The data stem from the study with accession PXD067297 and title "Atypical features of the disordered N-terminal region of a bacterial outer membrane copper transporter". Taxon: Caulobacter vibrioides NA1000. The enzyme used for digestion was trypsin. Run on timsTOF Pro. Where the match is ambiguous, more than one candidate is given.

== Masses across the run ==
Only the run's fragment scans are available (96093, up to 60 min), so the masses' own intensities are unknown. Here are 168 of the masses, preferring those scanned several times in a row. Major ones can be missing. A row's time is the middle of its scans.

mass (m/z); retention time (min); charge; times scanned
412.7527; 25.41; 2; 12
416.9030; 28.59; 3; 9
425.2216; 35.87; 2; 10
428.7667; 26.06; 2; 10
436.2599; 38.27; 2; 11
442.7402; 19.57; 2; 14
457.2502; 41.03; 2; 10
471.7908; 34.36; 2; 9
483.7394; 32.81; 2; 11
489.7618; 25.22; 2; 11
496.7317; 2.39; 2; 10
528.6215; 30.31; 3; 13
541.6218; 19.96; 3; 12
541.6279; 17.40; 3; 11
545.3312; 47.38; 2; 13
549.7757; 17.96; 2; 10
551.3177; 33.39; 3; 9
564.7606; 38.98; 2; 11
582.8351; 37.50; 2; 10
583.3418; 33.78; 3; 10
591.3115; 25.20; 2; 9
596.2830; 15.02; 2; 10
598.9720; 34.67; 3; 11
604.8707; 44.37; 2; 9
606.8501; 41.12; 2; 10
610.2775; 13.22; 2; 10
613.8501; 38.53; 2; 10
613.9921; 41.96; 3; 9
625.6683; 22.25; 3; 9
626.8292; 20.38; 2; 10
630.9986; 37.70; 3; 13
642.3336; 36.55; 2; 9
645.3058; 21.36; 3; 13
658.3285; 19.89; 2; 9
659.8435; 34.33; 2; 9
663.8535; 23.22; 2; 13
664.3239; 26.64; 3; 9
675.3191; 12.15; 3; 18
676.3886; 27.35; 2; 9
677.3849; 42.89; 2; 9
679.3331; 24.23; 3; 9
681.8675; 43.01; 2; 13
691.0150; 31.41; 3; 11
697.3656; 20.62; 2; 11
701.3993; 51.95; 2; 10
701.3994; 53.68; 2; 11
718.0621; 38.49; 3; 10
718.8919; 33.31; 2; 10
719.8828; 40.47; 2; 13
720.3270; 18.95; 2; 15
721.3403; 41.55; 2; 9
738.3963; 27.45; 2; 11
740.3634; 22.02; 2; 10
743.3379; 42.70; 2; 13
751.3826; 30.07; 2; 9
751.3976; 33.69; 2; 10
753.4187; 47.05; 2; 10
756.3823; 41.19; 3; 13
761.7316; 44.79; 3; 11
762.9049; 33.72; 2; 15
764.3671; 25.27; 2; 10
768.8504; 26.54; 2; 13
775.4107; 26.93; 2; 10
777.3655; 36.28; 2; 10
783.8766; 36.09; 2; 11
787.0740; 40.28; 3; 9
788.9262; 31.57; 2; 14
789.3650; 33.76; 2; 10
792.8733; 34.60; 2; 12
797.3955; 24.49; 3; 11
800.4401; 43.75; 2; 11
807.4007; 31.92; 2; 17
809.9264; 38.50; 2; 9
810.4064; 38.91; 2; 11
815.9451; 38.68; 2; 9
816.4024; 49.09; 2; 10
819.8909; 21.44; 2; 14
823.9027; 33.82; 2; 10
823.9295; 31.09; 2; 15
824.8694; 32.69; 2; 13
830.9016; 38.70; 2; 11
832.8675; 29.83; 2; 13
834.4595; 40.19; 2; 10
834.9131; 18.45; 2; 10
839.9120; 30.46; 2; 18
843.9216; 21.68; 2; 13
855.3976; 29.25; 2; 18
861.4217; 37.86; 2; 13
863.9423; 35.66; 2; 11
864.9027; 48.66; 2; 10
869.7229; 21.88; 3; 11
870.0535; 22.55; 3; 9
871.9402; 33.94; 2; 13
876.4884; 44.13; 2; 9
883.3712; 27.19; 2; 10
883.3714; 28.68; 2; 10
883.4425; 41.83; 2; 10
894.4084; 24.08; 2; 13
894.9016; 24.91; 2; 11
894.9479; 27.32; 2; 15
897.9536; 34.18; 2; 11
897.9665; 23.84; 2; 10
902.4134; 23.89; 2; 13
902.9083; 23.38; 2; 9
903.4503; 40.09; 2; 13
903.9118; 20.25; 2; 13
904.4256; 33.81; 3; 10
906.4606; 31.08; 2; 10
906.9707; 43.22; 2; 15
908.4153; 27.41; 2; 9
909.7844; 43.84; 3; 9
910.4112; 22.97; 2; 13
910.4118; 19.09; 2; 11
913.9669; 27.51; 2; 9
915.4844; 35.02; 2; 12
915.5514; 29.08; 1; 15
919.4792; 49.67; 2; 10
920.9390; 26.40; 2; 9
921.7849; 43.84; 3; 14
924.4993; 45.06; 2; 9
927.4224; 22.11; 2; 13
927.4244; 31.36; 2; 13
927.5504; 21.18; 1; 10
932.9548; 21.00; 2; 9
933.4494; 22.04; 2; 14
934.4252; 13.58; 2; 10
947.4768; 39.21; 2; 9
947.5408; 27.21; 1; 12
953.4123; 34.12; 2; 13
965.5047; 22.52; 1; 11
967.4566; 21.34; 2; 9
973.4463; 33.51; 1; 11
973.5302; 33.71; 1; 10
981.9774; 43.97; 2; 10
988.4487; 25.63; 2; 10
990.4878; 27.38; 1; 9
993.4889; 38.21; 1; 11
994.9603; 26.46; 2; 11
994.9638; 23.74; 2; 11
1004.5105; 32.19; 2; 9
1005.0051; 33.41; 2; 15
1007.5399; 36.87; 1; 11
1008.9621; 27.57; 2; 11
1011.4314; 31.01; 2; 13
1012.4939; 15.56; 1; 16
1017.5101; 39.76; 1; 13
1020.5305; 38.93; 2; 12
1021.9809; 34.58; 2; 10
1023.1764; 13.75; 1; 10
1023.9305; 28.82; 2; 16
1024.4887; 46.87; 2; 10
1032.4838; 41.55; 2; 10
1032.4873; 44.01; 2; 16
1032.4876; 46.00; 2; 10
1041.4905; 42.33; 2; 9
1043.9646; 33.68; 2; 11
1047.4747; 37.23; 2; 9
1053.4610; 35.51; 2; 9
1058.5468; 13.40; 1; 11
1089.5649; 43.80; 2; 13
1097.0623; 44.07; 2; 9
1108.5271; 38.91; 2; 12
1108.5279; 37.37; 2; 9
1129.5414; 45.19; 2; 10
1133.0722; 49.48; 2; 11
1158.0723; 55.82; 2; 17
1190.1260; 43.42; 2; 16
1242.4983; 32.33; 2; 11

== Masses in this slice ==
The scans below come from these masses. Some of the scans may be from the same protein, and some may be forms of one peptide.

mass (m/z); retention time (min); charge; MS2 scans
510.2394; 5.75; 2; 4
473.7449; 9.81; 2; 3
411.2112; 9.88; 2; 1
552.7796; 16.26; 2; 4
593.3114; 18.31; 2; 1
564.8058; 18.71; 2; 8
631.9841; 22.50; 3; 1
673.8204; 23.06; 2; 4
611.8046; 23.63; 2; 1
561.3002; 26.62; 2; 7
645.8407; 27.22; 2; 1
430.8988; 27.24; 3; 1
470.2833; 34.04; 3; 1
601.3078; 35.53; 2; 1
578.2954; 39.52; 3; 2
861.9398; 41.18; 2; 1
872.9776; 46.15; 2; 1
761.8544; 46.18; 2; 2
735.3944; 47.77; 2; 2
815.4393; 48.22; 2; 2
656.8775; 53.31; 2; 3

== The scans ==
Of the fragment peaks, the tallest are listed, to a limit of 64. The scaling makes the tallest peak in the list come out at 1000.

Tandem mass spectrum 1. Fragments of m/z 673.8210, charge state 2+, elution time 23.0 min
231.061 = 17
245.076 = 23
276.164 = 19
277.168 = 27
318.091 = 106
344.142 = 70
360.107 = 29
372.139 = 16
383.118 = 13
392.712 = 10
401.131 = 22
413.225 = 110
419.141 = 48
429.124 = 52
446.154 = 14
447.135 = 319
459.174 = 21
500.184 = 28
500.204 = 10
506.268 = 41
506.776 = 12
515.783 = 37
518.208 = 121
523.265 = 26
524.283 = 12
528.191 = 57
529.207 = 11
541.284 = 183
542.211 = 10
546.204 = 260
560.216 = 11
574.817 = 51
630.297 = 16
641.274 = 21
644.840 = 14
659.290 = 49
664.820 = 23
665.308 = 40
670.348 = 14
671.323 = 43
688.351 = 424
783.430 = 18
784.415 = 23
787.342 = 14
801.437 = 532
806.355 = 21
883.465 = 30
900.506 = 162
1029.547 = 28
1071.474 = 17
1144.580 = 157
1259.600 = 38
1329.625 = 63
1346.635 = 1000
Candidate peptides:
#1 SDDEVIFQHTR, 0.99
Source protein: Glutamate--tRNA ligase (gltX, Q9A721)
Annotation:
276.164 y2 +TR
413.225 y3 +H
541.284 y4 +Q
688.351 y5 +F
801.437 y6 +I
900.506 y7 +V
1029.547 y8 +E
1144.580 y9 +D
1259.600 y10 +D
630.297 y10++
318.091 b3 +SDD
447.135 b4 +E
546.204 b5 +V
659.290 b6 +I
806.355 b7 +F
1071.474 b9 +QH
670.348 y5-H2O
671.323 y5-NH3
783.430 y6-H2O
784.415 y6-NH3
392.712 y6-NH3++
506.268 y8-H2O++
429.124 b4-H2O
528.191 b5-H2O
641.274 b6-H2O
419.141 a4
518.208 a5
664.820 precursor-H2O++
665.308 precursor-NH3++
1346.635 precursor
231.061 int(DD)
245.076 int(DE)
344.142 int(DEV)
459.174 int(DDEV)

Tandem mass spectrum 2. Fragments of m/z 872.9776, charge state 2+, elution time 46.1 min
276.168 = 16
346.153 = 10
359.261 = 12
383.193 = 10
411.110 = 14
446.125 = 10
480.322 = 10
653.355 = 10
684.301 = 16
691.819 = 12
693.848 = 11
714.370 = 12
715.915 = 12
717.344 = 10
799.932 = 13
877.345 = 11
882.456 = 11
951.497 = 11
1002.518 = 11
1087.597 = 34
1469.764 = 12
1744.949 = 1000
Candidate peptides:
#1 FKGPLDGETLVNDLVK, 0.90
Source protein: Glutamate--tRNA ligase (gltX, Q9A721)
Annotation:
359.261 y3 +LVK
1087.597 y10
1469.764 y14
276.168 b2 +FK
693.848 b13++
799.932 b15++ +LV
1744.949 precursor

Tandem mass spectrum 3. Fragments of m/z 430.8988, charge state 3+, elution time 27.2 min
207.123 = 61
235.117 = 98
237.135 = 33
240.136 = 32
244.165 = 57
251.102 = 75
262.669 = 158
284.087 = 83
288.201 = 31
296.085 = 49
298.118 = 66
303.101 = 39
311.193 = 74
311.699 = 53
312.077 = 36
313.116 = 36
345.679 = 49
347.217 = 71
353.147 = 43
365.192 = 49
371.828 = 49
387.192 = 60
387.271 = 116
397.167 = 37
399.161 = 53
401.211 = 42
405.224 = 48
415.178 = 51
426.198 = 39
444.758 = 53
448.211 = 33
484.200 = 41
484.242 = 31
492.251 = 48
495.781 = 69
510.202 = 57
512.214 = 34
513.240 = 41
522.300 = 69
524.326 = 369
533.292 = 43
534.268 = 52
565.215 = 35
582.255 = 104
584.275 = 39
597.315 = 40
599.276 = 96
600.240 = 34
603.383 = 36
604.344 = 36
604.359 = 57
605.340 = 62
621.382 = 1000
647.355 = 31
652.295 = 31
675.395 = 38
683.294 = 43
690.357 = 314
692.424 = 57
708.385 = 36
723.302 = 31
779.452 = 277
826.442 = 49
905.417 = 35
Candidate peptides:
#1 PEGDLSAPHVIR, 0.99
Source protein: Glutamate--tRNA ligase (gltX, Q9A721)
Annotation:
288.201 y2 +IR
387.271 y3 +V
524.326 y4 +H
262.669 y4++
621.382 y5 +P
311.193 y5++
692.424 y6 +A
779.452 y7 +S
597.315 y11++
599.276 b6
604.359 y5-NH3
675.395 y6-NH3
495.781 y9-NH3++
652.295 b7-H2O
207.123 int(PH-CO)
235.117 int(PH)
237.135 int(HV)
405.224 int(APHV)

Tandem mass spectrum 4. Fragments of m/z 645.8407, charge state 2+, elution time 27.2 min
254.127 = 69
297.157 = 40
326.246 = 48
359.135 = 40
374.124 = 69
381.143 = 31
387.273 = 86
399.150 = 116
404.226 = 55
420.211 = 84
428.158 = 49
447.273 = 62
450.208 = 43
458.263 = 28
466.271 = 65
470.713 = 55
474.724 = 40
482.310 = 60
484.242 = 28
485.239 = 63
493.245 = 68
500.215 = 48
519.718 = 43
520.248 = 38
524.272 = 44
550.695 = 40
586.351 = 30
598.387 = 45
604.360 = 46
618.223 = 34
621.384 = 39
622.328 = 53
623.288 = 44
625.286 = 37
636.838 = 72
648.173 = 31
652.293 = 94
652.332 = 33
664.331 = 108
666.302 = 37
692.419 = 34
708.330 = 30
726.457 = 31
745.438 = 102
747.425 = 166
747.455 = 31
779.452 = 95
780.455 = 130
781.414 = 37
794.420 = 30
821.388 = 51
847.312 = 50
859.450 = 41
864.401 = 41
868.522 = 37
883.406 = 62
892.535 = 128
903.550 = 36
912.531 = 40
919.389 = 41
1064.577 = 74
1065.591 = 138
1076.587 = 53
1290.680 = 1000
Same neutral mass as scan 3, at another charge and at about the same time. Shared peaks include that scan's y3, y5, y6 and y7.
Candidate peptides:
#1 PEGDLSAPHVIR, 0.99
Source protein: Glutamate--tRNA ligase (gltX, Q9A721)
Annotation:
387.273 y3 +VIR
621.384 y5 +PH
692.419 y6 +A
779.452 y7 +S
892.535 y8 +L
1064.577 y10 +GD
399.150 b4
604.360 y5-NH3
381.143 b4-H2O
652.293 b7-H2O
493.245 b10-H2O++
636.838 precursor-H2O++
1290.680 precursor
447.273 int(PHVI)

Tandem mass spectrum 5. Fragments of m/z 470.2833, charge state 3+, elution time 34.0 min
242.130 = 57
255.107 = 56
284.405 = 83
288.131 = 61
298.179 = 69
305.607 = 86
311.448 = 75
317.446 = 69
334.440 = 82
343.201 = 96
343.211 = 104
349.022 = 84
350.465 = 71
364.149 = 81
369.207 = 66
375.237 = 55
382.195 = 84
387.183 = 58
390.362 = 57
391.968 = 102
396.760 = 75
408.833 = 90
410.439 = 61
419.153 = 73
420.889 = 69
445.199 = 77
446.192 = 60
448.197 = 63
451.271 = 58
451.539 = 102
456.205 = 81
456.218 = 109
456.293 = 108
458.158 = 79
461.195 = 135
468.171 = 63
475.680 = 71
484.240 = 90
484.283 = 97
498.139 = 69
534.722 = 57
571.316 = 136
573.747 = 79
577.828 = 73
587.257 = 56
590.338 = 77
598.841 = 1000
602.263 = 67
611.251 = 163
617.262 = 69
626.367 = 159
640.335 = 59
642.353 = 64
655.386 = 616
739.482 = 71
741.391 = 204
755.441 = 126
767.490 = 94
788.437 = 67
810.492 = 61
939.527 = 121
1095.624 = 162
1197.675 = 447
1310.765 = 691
Candidate peptides:
#1 VITRPSLADLAPR, 0.99
Source protein: TonB-dependent receptor (CCNA_01189, A0A0H3C7B9)
Annotation:
343.211 y3 +APR
456.293 y4 +L
571.316 y5 +D
642.353 y6 +A
755.441 y7 +L
939.527 y9 +PS
1095.624 y10 +R
598.841 y11++ +T
655.386 y12++ +I
767.490 b7
590.338 y11-NH3++
375.237 b7-H2O++
739.482 a7
298.179 int(PSL)
484.240 int(PSLAD)

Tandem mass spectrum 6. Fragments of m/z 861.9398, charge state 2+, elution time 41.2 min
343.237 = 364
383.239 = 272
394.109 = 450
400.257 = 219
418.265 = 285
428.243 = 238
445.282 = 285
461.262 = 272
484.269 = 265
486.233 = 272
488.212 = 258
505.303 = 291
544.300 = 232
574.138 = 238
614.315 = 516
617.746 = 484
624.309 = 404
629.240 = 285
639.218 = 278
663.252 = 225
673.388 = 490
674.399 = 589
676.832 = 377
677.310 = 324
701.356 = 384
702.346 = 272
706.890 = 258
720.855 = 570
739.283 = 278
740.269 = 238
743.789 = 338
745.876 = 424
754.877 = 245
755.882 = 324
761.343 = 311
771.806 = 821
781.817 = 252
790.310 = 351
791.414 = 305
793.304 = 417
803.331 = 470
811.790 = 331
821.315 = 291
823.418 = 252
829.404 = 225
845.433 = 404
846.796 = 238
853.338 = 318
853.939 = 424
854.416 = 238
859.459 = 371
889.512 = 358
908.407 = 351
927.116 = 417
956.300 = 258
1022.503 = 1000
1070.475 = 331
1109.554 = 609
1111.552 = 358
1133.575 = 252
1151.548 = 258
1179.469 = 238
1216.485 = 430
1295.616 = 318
Candidate peptides:
#1 ITGVGWSYADPASTLGK, 0.99
Source protein: TonB-dependent receptor (CCNA_01189, A0A0H3C7B9)
Annotation:
418.265 y4
505.303 y5 +S
673.388 y7 +PA
859.459 y9 +AD
1022.503 y10 +Y
1109.554 y11 +S
1295.616 y12 +W
676.832 y13++ +G
754.877 y15++ +GV
428.243 b5
701.356 b7 +WS
400.257 y4-H2O
745.876 y15-H2O++

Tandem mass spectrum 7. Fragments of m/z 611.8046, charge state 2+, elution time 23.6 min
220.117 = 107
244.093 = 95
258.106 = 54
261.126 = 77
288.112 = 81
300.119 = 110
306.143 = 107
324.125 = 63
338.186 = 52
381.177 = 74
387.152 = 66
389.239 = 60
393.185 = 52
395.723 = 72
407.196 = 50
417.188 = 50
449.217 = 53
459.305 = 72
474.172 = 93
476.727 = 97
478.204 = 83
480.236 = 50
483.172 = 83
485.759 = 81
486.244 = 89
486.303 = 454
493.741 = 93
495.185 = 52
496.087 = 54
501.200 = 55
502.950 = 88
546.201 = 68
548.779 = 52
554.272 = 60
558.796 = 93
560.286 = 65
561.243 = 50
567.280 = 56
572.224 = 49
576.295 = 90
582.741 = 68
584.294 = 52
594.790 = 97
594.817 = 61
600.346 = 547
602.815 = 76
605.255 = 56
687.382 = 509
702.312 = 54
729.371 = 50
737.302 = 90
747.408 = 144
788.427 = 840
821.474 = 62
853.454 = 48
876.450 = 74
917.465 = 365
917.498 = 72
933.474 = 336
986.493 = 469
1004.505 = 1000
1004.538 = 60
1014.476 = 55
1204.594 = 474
Candidate peptides:
#1 AFSETSNPITR, 0.99
Source protein: TonB-dependent receptor (CCNA_01189, A0A0H3C7B9)
Annotation:
486.303 y4
600.346 y5 +N
687.382 y6 +S
788.427 y7 +T
917.465 y8 +E
1004.505 y9 +S
576.295 y10++ +F
306.143 b3 +AFS
737.302 b7
986.493 y9-H2O
493.741 y9-H2O++
567.280 y10-H2O++
605.255 b6-H2O

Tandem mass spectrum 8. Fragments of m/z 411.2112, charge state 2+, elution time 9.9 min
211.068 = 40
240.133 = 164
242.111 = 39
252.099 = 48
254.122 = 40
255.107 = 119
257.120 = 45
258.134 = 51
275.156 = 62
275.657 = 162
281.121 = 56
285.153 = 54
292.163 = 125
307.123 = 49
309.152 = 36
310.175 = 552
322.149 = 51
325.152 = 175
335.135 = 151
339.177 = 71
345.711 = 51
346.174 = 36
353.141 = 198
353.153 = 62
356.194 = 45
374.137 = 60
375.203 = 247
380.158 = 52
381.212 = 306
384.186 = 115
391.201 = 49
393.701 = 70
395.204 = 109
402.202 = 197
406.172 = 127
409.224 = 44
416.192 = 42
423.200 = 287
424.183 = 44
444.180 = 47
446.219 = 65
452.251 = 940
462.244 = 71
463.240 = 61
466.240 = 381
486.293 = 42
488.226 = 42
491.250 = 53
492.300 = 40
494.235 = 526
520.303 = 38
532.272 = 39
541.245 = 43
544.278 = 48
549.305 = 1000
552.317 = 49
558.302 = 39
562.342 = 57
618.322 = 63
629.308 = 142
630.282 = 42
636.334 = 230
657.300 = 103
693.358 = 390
Candidate peptides:
#1 QGSPAAYK, 0.99
Source protein: LptE superfamily protein (CCNA_03866, A0A0H3CG81)
Annotation:
310.175 y2 +YK
381.212 y3 +A
452.251 y4 +A
549.305 y5 +P
275.156 y5++
636.334 y6 +S
693.358 y7 +G
532.272 y5-NH3
618.322 y6-H2O
255.107 b3-H2O
423.200 b5-H2O
424.183 b5-NH3
494.235 b6-H2O
657.300 b7-H2O
240.133 int(PAA)

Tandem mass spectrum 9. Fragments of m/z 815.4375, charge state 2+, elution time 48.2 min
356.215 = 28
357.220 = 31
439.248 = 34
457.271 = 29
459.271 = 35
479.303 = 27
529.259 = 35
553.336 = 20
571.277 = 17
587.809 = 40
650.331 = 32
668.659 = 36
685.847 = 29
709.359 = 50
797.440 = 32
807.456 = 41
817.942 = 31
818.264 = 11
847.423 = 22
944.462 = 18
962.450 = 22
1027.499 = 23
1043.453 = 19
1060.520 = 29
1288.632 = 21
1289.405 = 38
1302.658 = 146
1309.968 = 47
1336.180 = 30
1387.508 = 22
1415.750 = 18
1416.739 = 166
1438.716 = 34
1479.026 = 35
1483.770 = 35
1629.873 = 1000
Candidate peptides:
#1 TILELVDHC(cam)AFALK, 0.99
Source protein: Glutamate--tRNA ligase (gltX, Q9A721)
Annotation:
709.359 y6
1060.520 y9 +VDH
1302.658 y11 +EL
1415.750 y12 +L
457.271 b4
650.331 b11++
685.847 b12++ +A
1483.770 b13 +L
439.248 b4-H2O
1629.873 precursor

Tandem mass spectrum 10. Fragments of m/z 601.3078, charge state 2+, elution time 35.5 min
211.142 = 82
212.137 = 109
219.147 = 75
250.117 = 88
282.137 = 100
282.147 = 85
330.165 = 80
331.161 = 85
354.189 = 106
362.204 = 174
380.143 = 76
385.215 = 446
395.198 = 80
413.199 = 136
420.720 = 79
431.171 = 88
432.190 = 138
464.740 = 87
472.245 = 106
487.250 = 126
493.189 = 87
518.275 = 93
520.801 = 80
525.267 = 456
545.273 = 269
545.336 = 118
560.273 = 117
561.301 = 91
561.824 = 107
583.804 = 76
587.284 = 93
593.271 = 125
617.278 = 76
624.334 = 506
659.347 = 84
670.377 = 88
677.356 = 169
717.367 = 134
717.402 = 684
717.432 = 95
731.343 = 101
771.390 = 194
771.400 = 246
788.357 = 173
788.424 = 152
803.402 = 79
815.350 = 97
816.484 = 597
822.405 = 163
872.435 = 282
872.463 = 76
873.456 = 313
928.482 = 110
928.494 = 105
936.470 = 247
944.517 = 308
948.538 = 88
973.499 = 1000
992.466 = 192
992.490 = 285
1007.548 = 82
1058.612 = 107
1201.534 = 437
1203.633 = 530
Candidate peptides:
#1 DITTFVYSQK, 0.99
Source protein: TonB-dependent receptor (CCNA_01189, A0A0H3C7B9)
Annotation:
362.204 y3 +SQK
525.267 y4 +Y
624.334 y5 +V
771.400 y6 +F
872.463 y7 +T
973.499 y8 +T
487.250 y8++
330.165 b3 +DIT
677.356 b6 +TFV
413.199 b4-H2O
560.273 b5-H2O
659.347 b6-H2O
822.405 b7-H2O

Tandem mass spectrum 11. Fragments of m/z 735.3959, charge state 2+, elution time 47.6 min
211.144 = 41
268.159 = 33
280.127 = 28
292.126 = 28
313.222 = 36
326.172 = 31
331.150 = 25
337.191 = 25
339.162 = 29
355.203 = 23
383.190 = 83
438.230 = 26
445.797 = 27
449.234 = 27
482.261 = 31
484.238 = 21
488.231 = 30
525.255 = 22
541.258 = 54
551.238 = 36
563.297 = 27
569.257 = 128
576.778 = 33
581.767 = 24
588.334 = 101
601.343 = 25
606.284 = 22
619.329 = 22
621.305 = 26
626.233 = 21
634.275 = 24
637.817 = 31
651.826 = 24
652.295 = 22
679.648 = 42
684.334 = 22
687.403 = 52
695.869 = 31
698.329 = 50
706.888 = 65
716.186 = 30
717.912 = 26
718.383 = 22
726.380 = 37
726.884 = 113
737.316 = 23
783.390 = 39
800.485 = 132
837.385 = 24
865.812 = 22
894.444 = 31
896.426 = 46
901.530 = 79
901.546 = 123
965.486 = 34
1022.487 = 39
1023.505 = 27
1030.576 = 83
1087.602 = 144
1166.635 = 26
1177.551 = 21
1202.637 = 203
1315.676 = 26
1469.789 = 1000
Candidate peptides:
#1 GPLDGETLVNDLVK, 0.99
Source protein: Glutamate--tRNA ligase (gltX, Q9A721)
Annotation:
588.334 y5
687.403 y6 +V
800.485 y7 +L
901.530 y8 +T
1030.576 y9 +E
1087.602 y10 +G
1202.637 y11 +D
706.888 y13++ +PL
383.190 b4
569.257 b6 +GE
783.390 b8 +TL
551.238 b6-H2O
652.295 b7-H2O
541.258 a6
726.380 precursor-H2O++
726.884 precursor-NH3++
1469.789 precursor
326.172 int(PLD)

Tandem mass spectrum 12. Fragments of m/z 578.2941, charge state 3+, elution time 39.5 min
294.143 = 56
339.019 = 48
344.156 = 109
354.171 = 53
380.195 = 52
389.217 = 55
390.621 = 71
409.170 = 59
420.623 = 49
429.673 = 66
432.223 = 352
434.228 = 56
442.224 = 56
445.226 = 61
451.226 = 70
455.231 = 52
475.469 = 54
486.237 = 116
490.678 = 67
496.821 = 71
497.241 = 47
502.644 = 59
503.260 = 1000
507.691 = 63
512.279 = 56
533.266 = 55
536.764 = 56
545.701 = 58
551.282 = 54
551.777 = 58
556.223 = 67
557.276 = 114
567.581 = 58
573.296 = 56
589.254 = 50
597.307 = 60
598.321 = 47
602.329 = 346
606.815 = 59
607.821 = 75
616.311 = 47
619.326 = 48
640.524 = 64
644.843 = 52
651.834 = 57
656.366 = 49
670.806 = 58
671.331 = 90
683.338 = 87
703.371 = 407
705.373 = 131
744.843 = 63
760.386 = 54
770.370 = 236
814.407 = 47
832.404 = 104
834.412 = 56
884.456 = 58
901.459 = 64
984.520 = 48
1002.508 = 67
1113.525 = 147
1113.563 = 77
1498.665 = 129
Candidate peptides:
#1 AGVESGLSSIETVAAEGR, 0.90
Source protein: LptE superfamily protein (CCNA_03866, A0A0H3CG81)
Annotation:
432.223 y4
503.260 y5 +A
602.329 y6 +V
703.371 y7 +T
832.404 y8 +E
901.459 b10
344.156 y3-NH3
486.237 y5-NH3
814.407 y8-H2O
551.282 y11-H2O++
551.777 y11-NH3++
607.821 y12-H2O++
683.338 b8-H2O
770.370 b9-H2O
1113.525 b12-H2O

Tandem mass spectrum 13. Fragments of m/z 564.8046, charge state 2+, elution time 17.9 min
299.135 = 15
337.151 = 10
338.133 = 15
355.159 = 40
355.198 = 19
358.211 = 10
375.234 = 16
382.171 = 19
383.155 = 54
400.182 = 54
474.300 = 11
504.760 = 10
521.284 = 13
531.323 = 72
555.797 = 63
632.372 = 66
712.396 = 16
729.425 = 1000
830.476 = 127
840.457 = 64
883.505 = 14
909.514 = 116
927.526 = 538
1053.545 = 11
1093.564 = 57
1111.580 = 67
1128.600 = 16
Candidate peptides:
#1 SNPTPTGVVTR, 0.99
Source protein: Glutamate--tRNA ligase (gltX, Q9A721)
Annotation:
375.234 y3 +VTR
474.300 y4 +V
531.323 y5 +G
632.372 y6 +T
729.425 y7 +P
830.476 y8 +T
927.526 y9 +P
521.284 y10++ +N
299.135 b3 +SNP
400.182 b4 +T
358.211 y3-NH3
712.396 y7-NH3
909.514 y9-H2O
382.171 b4-H2O
383.155 b4-NH3
555.797 precursor-H2O++
1128.600 precursor
355.198 int(PTGV)

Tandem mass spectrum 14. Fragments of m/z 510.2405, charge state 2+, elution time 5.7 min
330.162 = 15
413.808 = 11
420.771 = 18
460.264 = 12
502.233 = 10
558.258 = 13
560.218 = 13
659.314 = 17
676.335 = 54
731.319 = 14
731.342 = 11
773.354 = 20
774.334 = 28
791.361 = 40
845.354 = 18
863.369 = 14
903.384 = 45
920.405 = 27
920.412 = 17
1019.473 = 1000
Candidate peptides:
#1 VEDTDRER, 0.99
Source protein: Glutamate--tRNA ligase (gltX, Q9A721)
Annotation:
460.264 y3 +RER
676.335 y5 +TD
791.361 y6 +D
920.405 y7 +E
560.218 b5
845.354 b7 +RE
558.258 y4-NH3
659.314 y5-NH3
773.354 y6-H2O
774.334 y6-NH3
903.384 y7-NH3
1019.473 precursor

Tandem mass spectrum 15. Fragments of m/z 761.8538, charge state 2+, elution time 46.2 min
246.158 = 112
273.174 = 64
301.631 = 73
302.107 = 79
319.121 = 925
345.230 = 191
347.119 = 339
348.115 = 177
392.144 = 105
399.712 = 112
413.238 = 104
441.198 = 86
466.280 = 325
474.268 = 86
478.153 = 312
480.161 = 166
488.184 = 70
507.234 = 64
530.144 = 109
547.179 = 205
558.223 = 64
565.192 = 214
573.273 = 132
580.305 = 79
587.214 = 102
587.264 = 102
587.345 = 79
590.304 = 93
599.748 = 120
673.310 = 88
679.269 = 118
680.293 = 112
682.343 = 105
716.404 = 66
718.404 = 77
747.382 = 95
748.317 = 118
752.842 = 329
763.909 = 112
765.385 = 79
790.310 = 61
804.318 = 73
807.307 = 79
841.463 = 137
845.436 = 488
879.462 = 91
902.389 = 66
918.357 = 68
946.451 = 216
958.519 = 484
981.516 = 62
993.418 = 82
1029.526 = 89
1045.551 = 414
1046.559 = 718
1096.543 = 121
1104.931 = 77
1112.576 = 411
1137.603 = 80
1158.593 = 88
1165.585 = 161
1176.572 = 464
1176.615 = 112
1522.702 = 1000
Candidate peptides:
#1 C(cam)WMSIEELEVAR, 0.99
Source protein: Glutamate--tRNA ligase (gltX, Q9A721)
Annotation:
246.158 y2 +AR
345.230 y3 +V
474.268 y4 +E
587.345 y5 +L
716.404 y6 +E
845.436 y7 +E
958.519 y8 +I
1045.551 y9 +S
1176.572 y10 +M
347.119 b2 +C(cam)W
478.153 b3 +M
565.192 b4 +S
807.307 b6 +IE
1158.593 y10-H2O
547.179 b4-H2O
918.357 b7-H2O
319.121 a2
752.842 precursor-H2O++
1522.702 precursor
413.238 int(LEVA)

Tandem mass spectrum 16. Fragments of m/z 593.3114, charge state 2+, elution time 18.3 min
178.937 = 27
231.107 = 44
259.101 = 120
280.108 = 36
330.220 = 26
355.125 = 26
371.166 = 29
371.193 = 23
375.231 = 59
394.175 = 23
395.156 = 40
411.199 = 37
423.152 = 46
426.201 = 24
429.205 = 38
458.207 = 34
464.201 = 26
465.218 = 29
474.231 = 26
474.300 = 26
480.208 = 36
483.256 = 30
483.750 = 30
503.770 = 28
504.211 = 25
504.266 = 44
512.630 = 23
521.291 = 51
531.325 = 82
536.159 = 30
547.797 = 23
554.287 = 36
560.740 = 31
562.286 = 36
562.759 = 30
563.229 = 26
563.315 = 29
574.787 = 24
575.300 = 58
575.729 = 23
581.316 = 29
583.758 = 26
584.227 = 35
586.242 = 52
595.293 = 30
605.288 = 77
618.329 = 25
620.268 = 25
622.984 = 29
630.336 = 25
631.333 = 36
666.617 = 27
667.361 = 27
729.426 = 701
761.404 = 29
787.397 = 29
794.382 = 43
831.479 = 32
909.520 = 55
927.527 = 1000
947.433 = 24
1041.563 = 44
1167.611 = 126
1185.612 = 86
Relative to scan 13, this peptide measures about 57.01 Da heavier. The peaks in common include scan 13's y3, y4, y5, y7, y9 and y10++.
Candidate peptides:
#1 (cam)-SNPTPTGVVTR, 0.80
#2 another sequence or form, 0.20
Source protein: Glutamate--tRNA ligase (gltX, Q9A721), if the peptide is right
Annotation:
375.231 y3 +VTR
474.300 y4 +V
531.325 y5 +G
729.426 y7 +PT
927.527 y9 +PT
1041.563 y10 +N
521.291 y10++
259.101 b2 +(cam)-SN
909.520 y9-H2O
794.382 b8-NH3
231.107 a2
1185.612 precursor

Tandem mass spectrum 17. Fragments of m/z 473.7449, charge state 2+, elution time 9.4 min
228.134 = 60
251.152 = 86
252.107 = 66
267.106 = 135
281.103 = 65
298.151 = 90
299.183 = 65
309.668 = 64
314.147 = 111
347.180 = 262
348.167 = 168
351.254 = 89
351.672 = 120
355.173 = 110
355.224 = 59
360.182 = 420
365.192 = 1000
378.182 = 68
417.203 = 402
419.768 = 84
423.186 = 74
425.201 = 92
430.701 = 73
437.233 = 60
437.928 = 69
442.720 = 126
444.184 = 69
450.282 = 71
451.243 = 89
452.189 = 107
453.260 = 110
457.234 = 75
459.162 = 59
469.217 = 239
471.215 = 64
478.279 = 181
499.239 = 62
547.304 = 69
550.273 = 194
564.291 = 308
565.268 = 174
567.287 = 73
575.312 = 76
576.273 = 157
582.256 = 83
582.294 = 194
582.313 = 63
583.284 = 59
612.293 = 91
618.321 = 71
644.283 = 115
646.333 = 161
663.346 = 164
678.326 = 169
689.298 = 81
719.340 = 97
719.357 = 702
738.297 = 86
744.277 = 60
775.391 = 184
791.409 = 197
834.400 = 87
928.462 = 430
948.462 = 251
Candidate peptides:
#1 LNHINAQH, 0.99
Source protein: Glutamate--tRNA ligase (gltX, Q9A721)
Annotation:
355.173 y3 +AQH
469.217 y4 +N
582.294 y5 +I
719.357 y6 +H
360.182 y6++
417.203 y7++ +N
228.134 b2 +LN
365.192 b3 +H
478.279 b4 +I
663.346 b6 +NA
791.409 b7 +Q
267.106 y2-NH3
452.189 y4-NH3
565.268 y5-NH3
351.672 y6-NH3++
347.180 b3-H2O
348.167 b3-NH3
646.333 b6-NH3
450.282 a4
252.107 int(NH)
314.147 int(NAQ)

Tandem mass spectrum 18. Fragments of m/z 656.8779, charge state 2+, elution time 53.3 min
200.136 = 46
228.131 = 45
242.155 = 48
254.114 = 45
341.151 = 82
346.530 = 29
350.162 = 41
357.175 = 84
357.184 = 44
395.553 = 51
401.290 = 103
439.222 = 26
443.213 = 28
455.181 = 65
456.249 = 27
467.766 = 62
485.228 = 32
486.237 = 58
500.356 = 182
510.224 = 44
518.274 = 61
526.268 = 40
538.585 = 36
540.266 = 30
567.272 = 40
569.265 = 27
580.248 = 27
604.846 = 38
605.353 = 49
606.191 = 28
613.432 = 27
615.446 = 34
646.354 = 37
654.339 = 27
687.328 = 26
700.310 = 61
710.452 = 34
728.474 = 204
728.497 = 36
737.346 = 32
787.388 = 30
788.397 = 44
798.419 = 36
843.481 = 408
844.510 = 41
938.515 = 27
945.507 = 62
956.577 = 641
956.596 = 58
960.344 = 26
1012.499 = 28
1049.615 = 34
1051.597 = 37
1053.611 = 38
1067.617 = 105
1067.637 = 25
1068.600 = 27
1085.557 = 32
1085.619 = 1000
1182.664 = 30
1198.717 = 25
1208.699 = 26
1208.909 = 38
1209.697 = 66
Candidate peptides:
#1 NIELDDLVLLR, 0.99
Source protein: Glutamate--tRNA ligase (gltX, Q9A721)
Annotation:
401.290 y3 +LLR
500.356 y4 +V
613.432 y5 +L
728.474 y6 +D
843.481 y7 +D
956.577 y8 +L
1085.619 y9 +E
1198.717 y10 +I
228.131 b2 +NI
357.175 b3 +E
700.310 b6 +LDD
710.452 y6-H2O
1067.617 y9-H2O
1068.600 y9-NH3
567.272 b5-H2O
200.136 a2
443.213 int(DDLV)

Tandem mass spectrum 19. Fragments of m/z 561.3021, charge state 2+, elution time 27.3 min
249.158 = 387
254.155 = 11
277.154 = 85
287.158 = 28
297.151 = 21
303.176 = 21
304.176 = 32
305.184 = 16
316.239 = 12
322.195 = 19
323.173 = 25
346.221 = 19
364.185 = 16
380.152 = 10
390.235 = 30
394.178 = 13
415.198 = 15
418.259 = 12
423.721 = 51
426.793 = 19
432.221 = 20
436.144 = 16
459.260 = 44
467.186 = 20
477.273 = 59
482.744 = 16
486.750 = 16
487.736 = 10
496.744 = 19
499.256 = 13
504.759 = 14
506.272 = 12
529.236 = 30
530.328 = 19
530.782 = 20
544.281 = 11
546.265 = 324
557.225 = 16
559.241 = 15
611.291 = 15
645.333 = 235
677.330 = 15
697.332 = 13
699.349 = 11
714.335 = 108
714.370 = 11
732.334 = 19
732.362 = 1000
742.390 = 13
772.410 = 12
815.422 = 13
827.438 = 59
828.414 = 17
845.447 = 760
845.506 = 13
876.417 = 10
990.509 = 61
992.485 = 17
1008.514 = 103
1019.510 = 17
Candidate peptides:
#1 LYLSVNEQR, 0.99
Source protein: LptE superfamily protein (CCNA_03866, A0A0H3CG81)
Annotation:
303.176 y2 +QR
432.221 y3 +E
546.265 y4 +N
645.333 y5 +V
323.173 y5++
732.362 y6 +S
845.447 y7 +L
1008.514 y8 +Y
504.759 y8++
277.154 b2 +LY
390.235 b3 +L
477.273 b4 +S
415.198 y3-NH3
529.236 y4-NH3
827.438 y7-H2O
828.414 y7-NH3
990.509 y8-H2O
459.260 b4-H2O
249.158 a2
364.185 int(YLS)

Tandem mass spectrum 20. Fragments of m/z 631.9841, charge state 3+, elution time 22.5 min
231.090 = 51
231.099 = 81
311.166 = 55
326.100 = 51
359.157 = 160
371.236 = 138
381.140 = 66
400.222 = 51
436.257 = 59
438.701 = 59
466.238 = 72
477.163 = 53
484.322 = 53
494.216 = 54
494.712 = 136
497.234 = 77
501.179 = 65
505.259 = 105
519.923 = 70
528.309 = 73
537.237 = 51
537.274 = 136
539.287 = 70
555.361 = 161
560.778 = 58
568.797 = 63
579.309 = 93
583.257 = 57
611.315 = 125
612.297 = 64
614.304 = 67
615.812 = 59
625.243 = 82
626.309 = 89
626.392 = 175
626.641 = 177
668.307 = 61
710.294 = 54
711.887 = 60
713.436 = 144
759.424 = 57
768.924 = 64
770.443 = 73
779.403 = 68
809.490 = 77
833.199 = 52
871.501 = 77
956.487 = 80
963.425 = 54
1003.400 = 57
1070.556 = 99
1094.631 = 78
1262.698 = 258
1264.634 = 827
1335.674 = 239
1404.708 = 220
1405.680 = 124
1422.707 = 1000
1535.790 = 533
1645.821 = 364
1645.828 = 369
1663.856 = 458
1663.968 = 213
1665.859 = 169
Candidate peptides:
#1 TEQISAGHADNGSAAIPVR, 0.99
Source protein: TonB-dependent receptor (CCNA_01189, A0A0H3C7B9)
Annotation:
371.236 y3 +PVR
484.322 y4 +I
555.361 y5 +A
626.392 y6 +A
713.436 y7 +S
770.443 y8 +G
1070.556 y11 +ADN
1264.634 y13 +GH
1335.674 y14 +A
1422.707 y15 +S
1535.790 y16 +I
1663.856 y17 +Q
231.099 b2 +TE
359.157 b3 +Q
1404.708 y15-H2O
1405.680 y15-NH3
1645.828 y17-H2O
612.297 b6-H2O
626.309 precursor-NH3+++
400.222 int(QISA)
626.641 precursor-NH3+++ 13C

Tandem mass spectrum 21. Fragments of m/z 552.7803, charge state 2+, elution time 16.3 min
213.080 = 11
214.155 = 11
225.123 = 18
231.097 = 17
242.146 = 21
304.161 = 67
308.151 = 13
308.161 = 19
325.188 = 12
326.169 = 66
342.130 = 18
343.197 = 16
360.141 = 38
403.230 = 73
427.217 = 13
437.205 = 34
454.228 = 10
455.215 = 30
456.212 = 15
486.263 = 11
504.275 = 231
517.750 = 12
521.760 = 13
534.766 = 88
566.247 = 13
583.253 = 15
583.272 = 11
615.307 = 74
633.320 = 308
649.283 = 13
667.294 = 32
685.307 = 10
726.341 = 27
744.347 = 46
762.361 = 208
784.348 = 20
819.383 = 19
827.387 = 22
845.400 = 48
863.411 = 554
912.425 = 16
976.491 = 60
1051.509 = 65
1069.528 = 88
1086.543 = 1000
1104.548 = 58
Candidate peptides:
#1 QLTEETVER, 0.99
Source protein: Glutamate--tRNA ligase (gltX, Q9A721)
Annotation:
304.161 y2 +ER
403.230 y3 +V
504.275 y4 +T
633.320 y5 +E
762.361 y6 +E
863.411 y7 +T
976.491 y8 +L
242.146 b2 +QL
343.197 b3 +T
486.263 y4-H2O
615.307 y5-H2O
308.161 y5-H2O++
744.347 y6-H2O
845.400 y7-H2O
225.123 b2-NH3
325.188 b3-H2O
326.169 b3-NH3
454.228 b4-H2O
455.215 b4-NH3
583.272 b5-H2O
685.307 b6-NH3
912.425 b8-H2O
214.155 a2
1104.548 precursor
231.097 int(TE)
342.130 int(TEE-H2O)
360.141 int(TEE)

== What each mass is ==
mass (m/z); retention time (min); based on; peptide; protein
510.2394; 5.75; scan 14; VEDTDRER; gltX
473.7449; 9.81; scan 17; LNHINAQH; gltX
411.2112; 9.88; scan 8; QGSPAAYK; LptE superfamily protein (A0A0H3CG81)
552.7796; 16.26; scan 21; QLTEETVER; gltX
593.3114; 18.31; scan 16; (cam)-SNPTPTGVVTR (uncertain); gltX, if the peptide is right
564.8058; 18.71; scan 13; SNPTPTGVVTR; gltX
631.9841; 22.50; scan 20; TEQISAGHADNGSAAIPVR; TonB-dependent receptor (A0A0H3C7B9)
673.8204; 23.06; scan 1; SDDEVIFQHTR; gltX
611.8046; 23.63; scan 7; AFSETSNPITR; TonB-dependent receptor (A0A0H3C7B9)
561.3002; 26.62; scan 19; LYLSVNEQR; LptE superfamily protein (A0A0H3CG81)
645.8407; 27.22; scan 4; PEGDLSAPHVIR; gltX
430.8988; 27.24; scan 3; PEGDLSAPHVIR; gltX
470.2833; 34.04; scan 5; VITRPSLADLAPR; TonB-dependent receptor (A0A0H3C7B9)
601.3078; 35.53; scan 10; DITTFVYSQK; TonB-dependent receptor (A0A0H3C7B9)
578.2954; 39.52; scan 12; AGVESGLSSIETVAAEGR; LptE superfamily protein (A0A0H3CG81)
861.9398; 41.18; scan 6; ITGVGWSYADPASTLGK; TonB-dependent receptor (A0A0H3C7B9)
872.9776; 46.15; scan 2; FKGPLDGETLVNDLVK; gltX
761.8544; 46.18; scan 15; C(cam)WMSIEELEVAR; gltX
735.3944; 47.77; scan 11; GPLDGETLVNDLVK; gltX
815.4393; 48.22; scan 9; TILELVDHC(cam)AFALK; gltX
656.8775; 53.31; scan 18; NIELDDLVLLR; gltX

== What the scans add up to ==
- Scans 1, 2, 3, 4, 9, 11, 13, 14, 15, 17, 18 and 21: 11 peptides of Glutamate--tRNA ligase (gltX, Q9A721). These scans cover residues 2-12, 47-54, 74-84, 104-115, 133-160, 167-177, 306-313, 358-371 and 384-392 of its 470 residues. Scan 16 may belong here too.
- Scans 5, 6, 7, 10 and 20: 5 peptides of TonB-dependent receptor (CCNA_01189, A0A0H3C7B9). These scans cover residues 332-348, 476-486, 676-694, 725-737 and 786-795 of its 966 residues.
- Scans 8, 12 and 19: 3 peptides of LptE superfamily protein (CCNA_03866, A0A0H3CG81). These scans cover residues 30-47 and 64-80 of its 166 residues.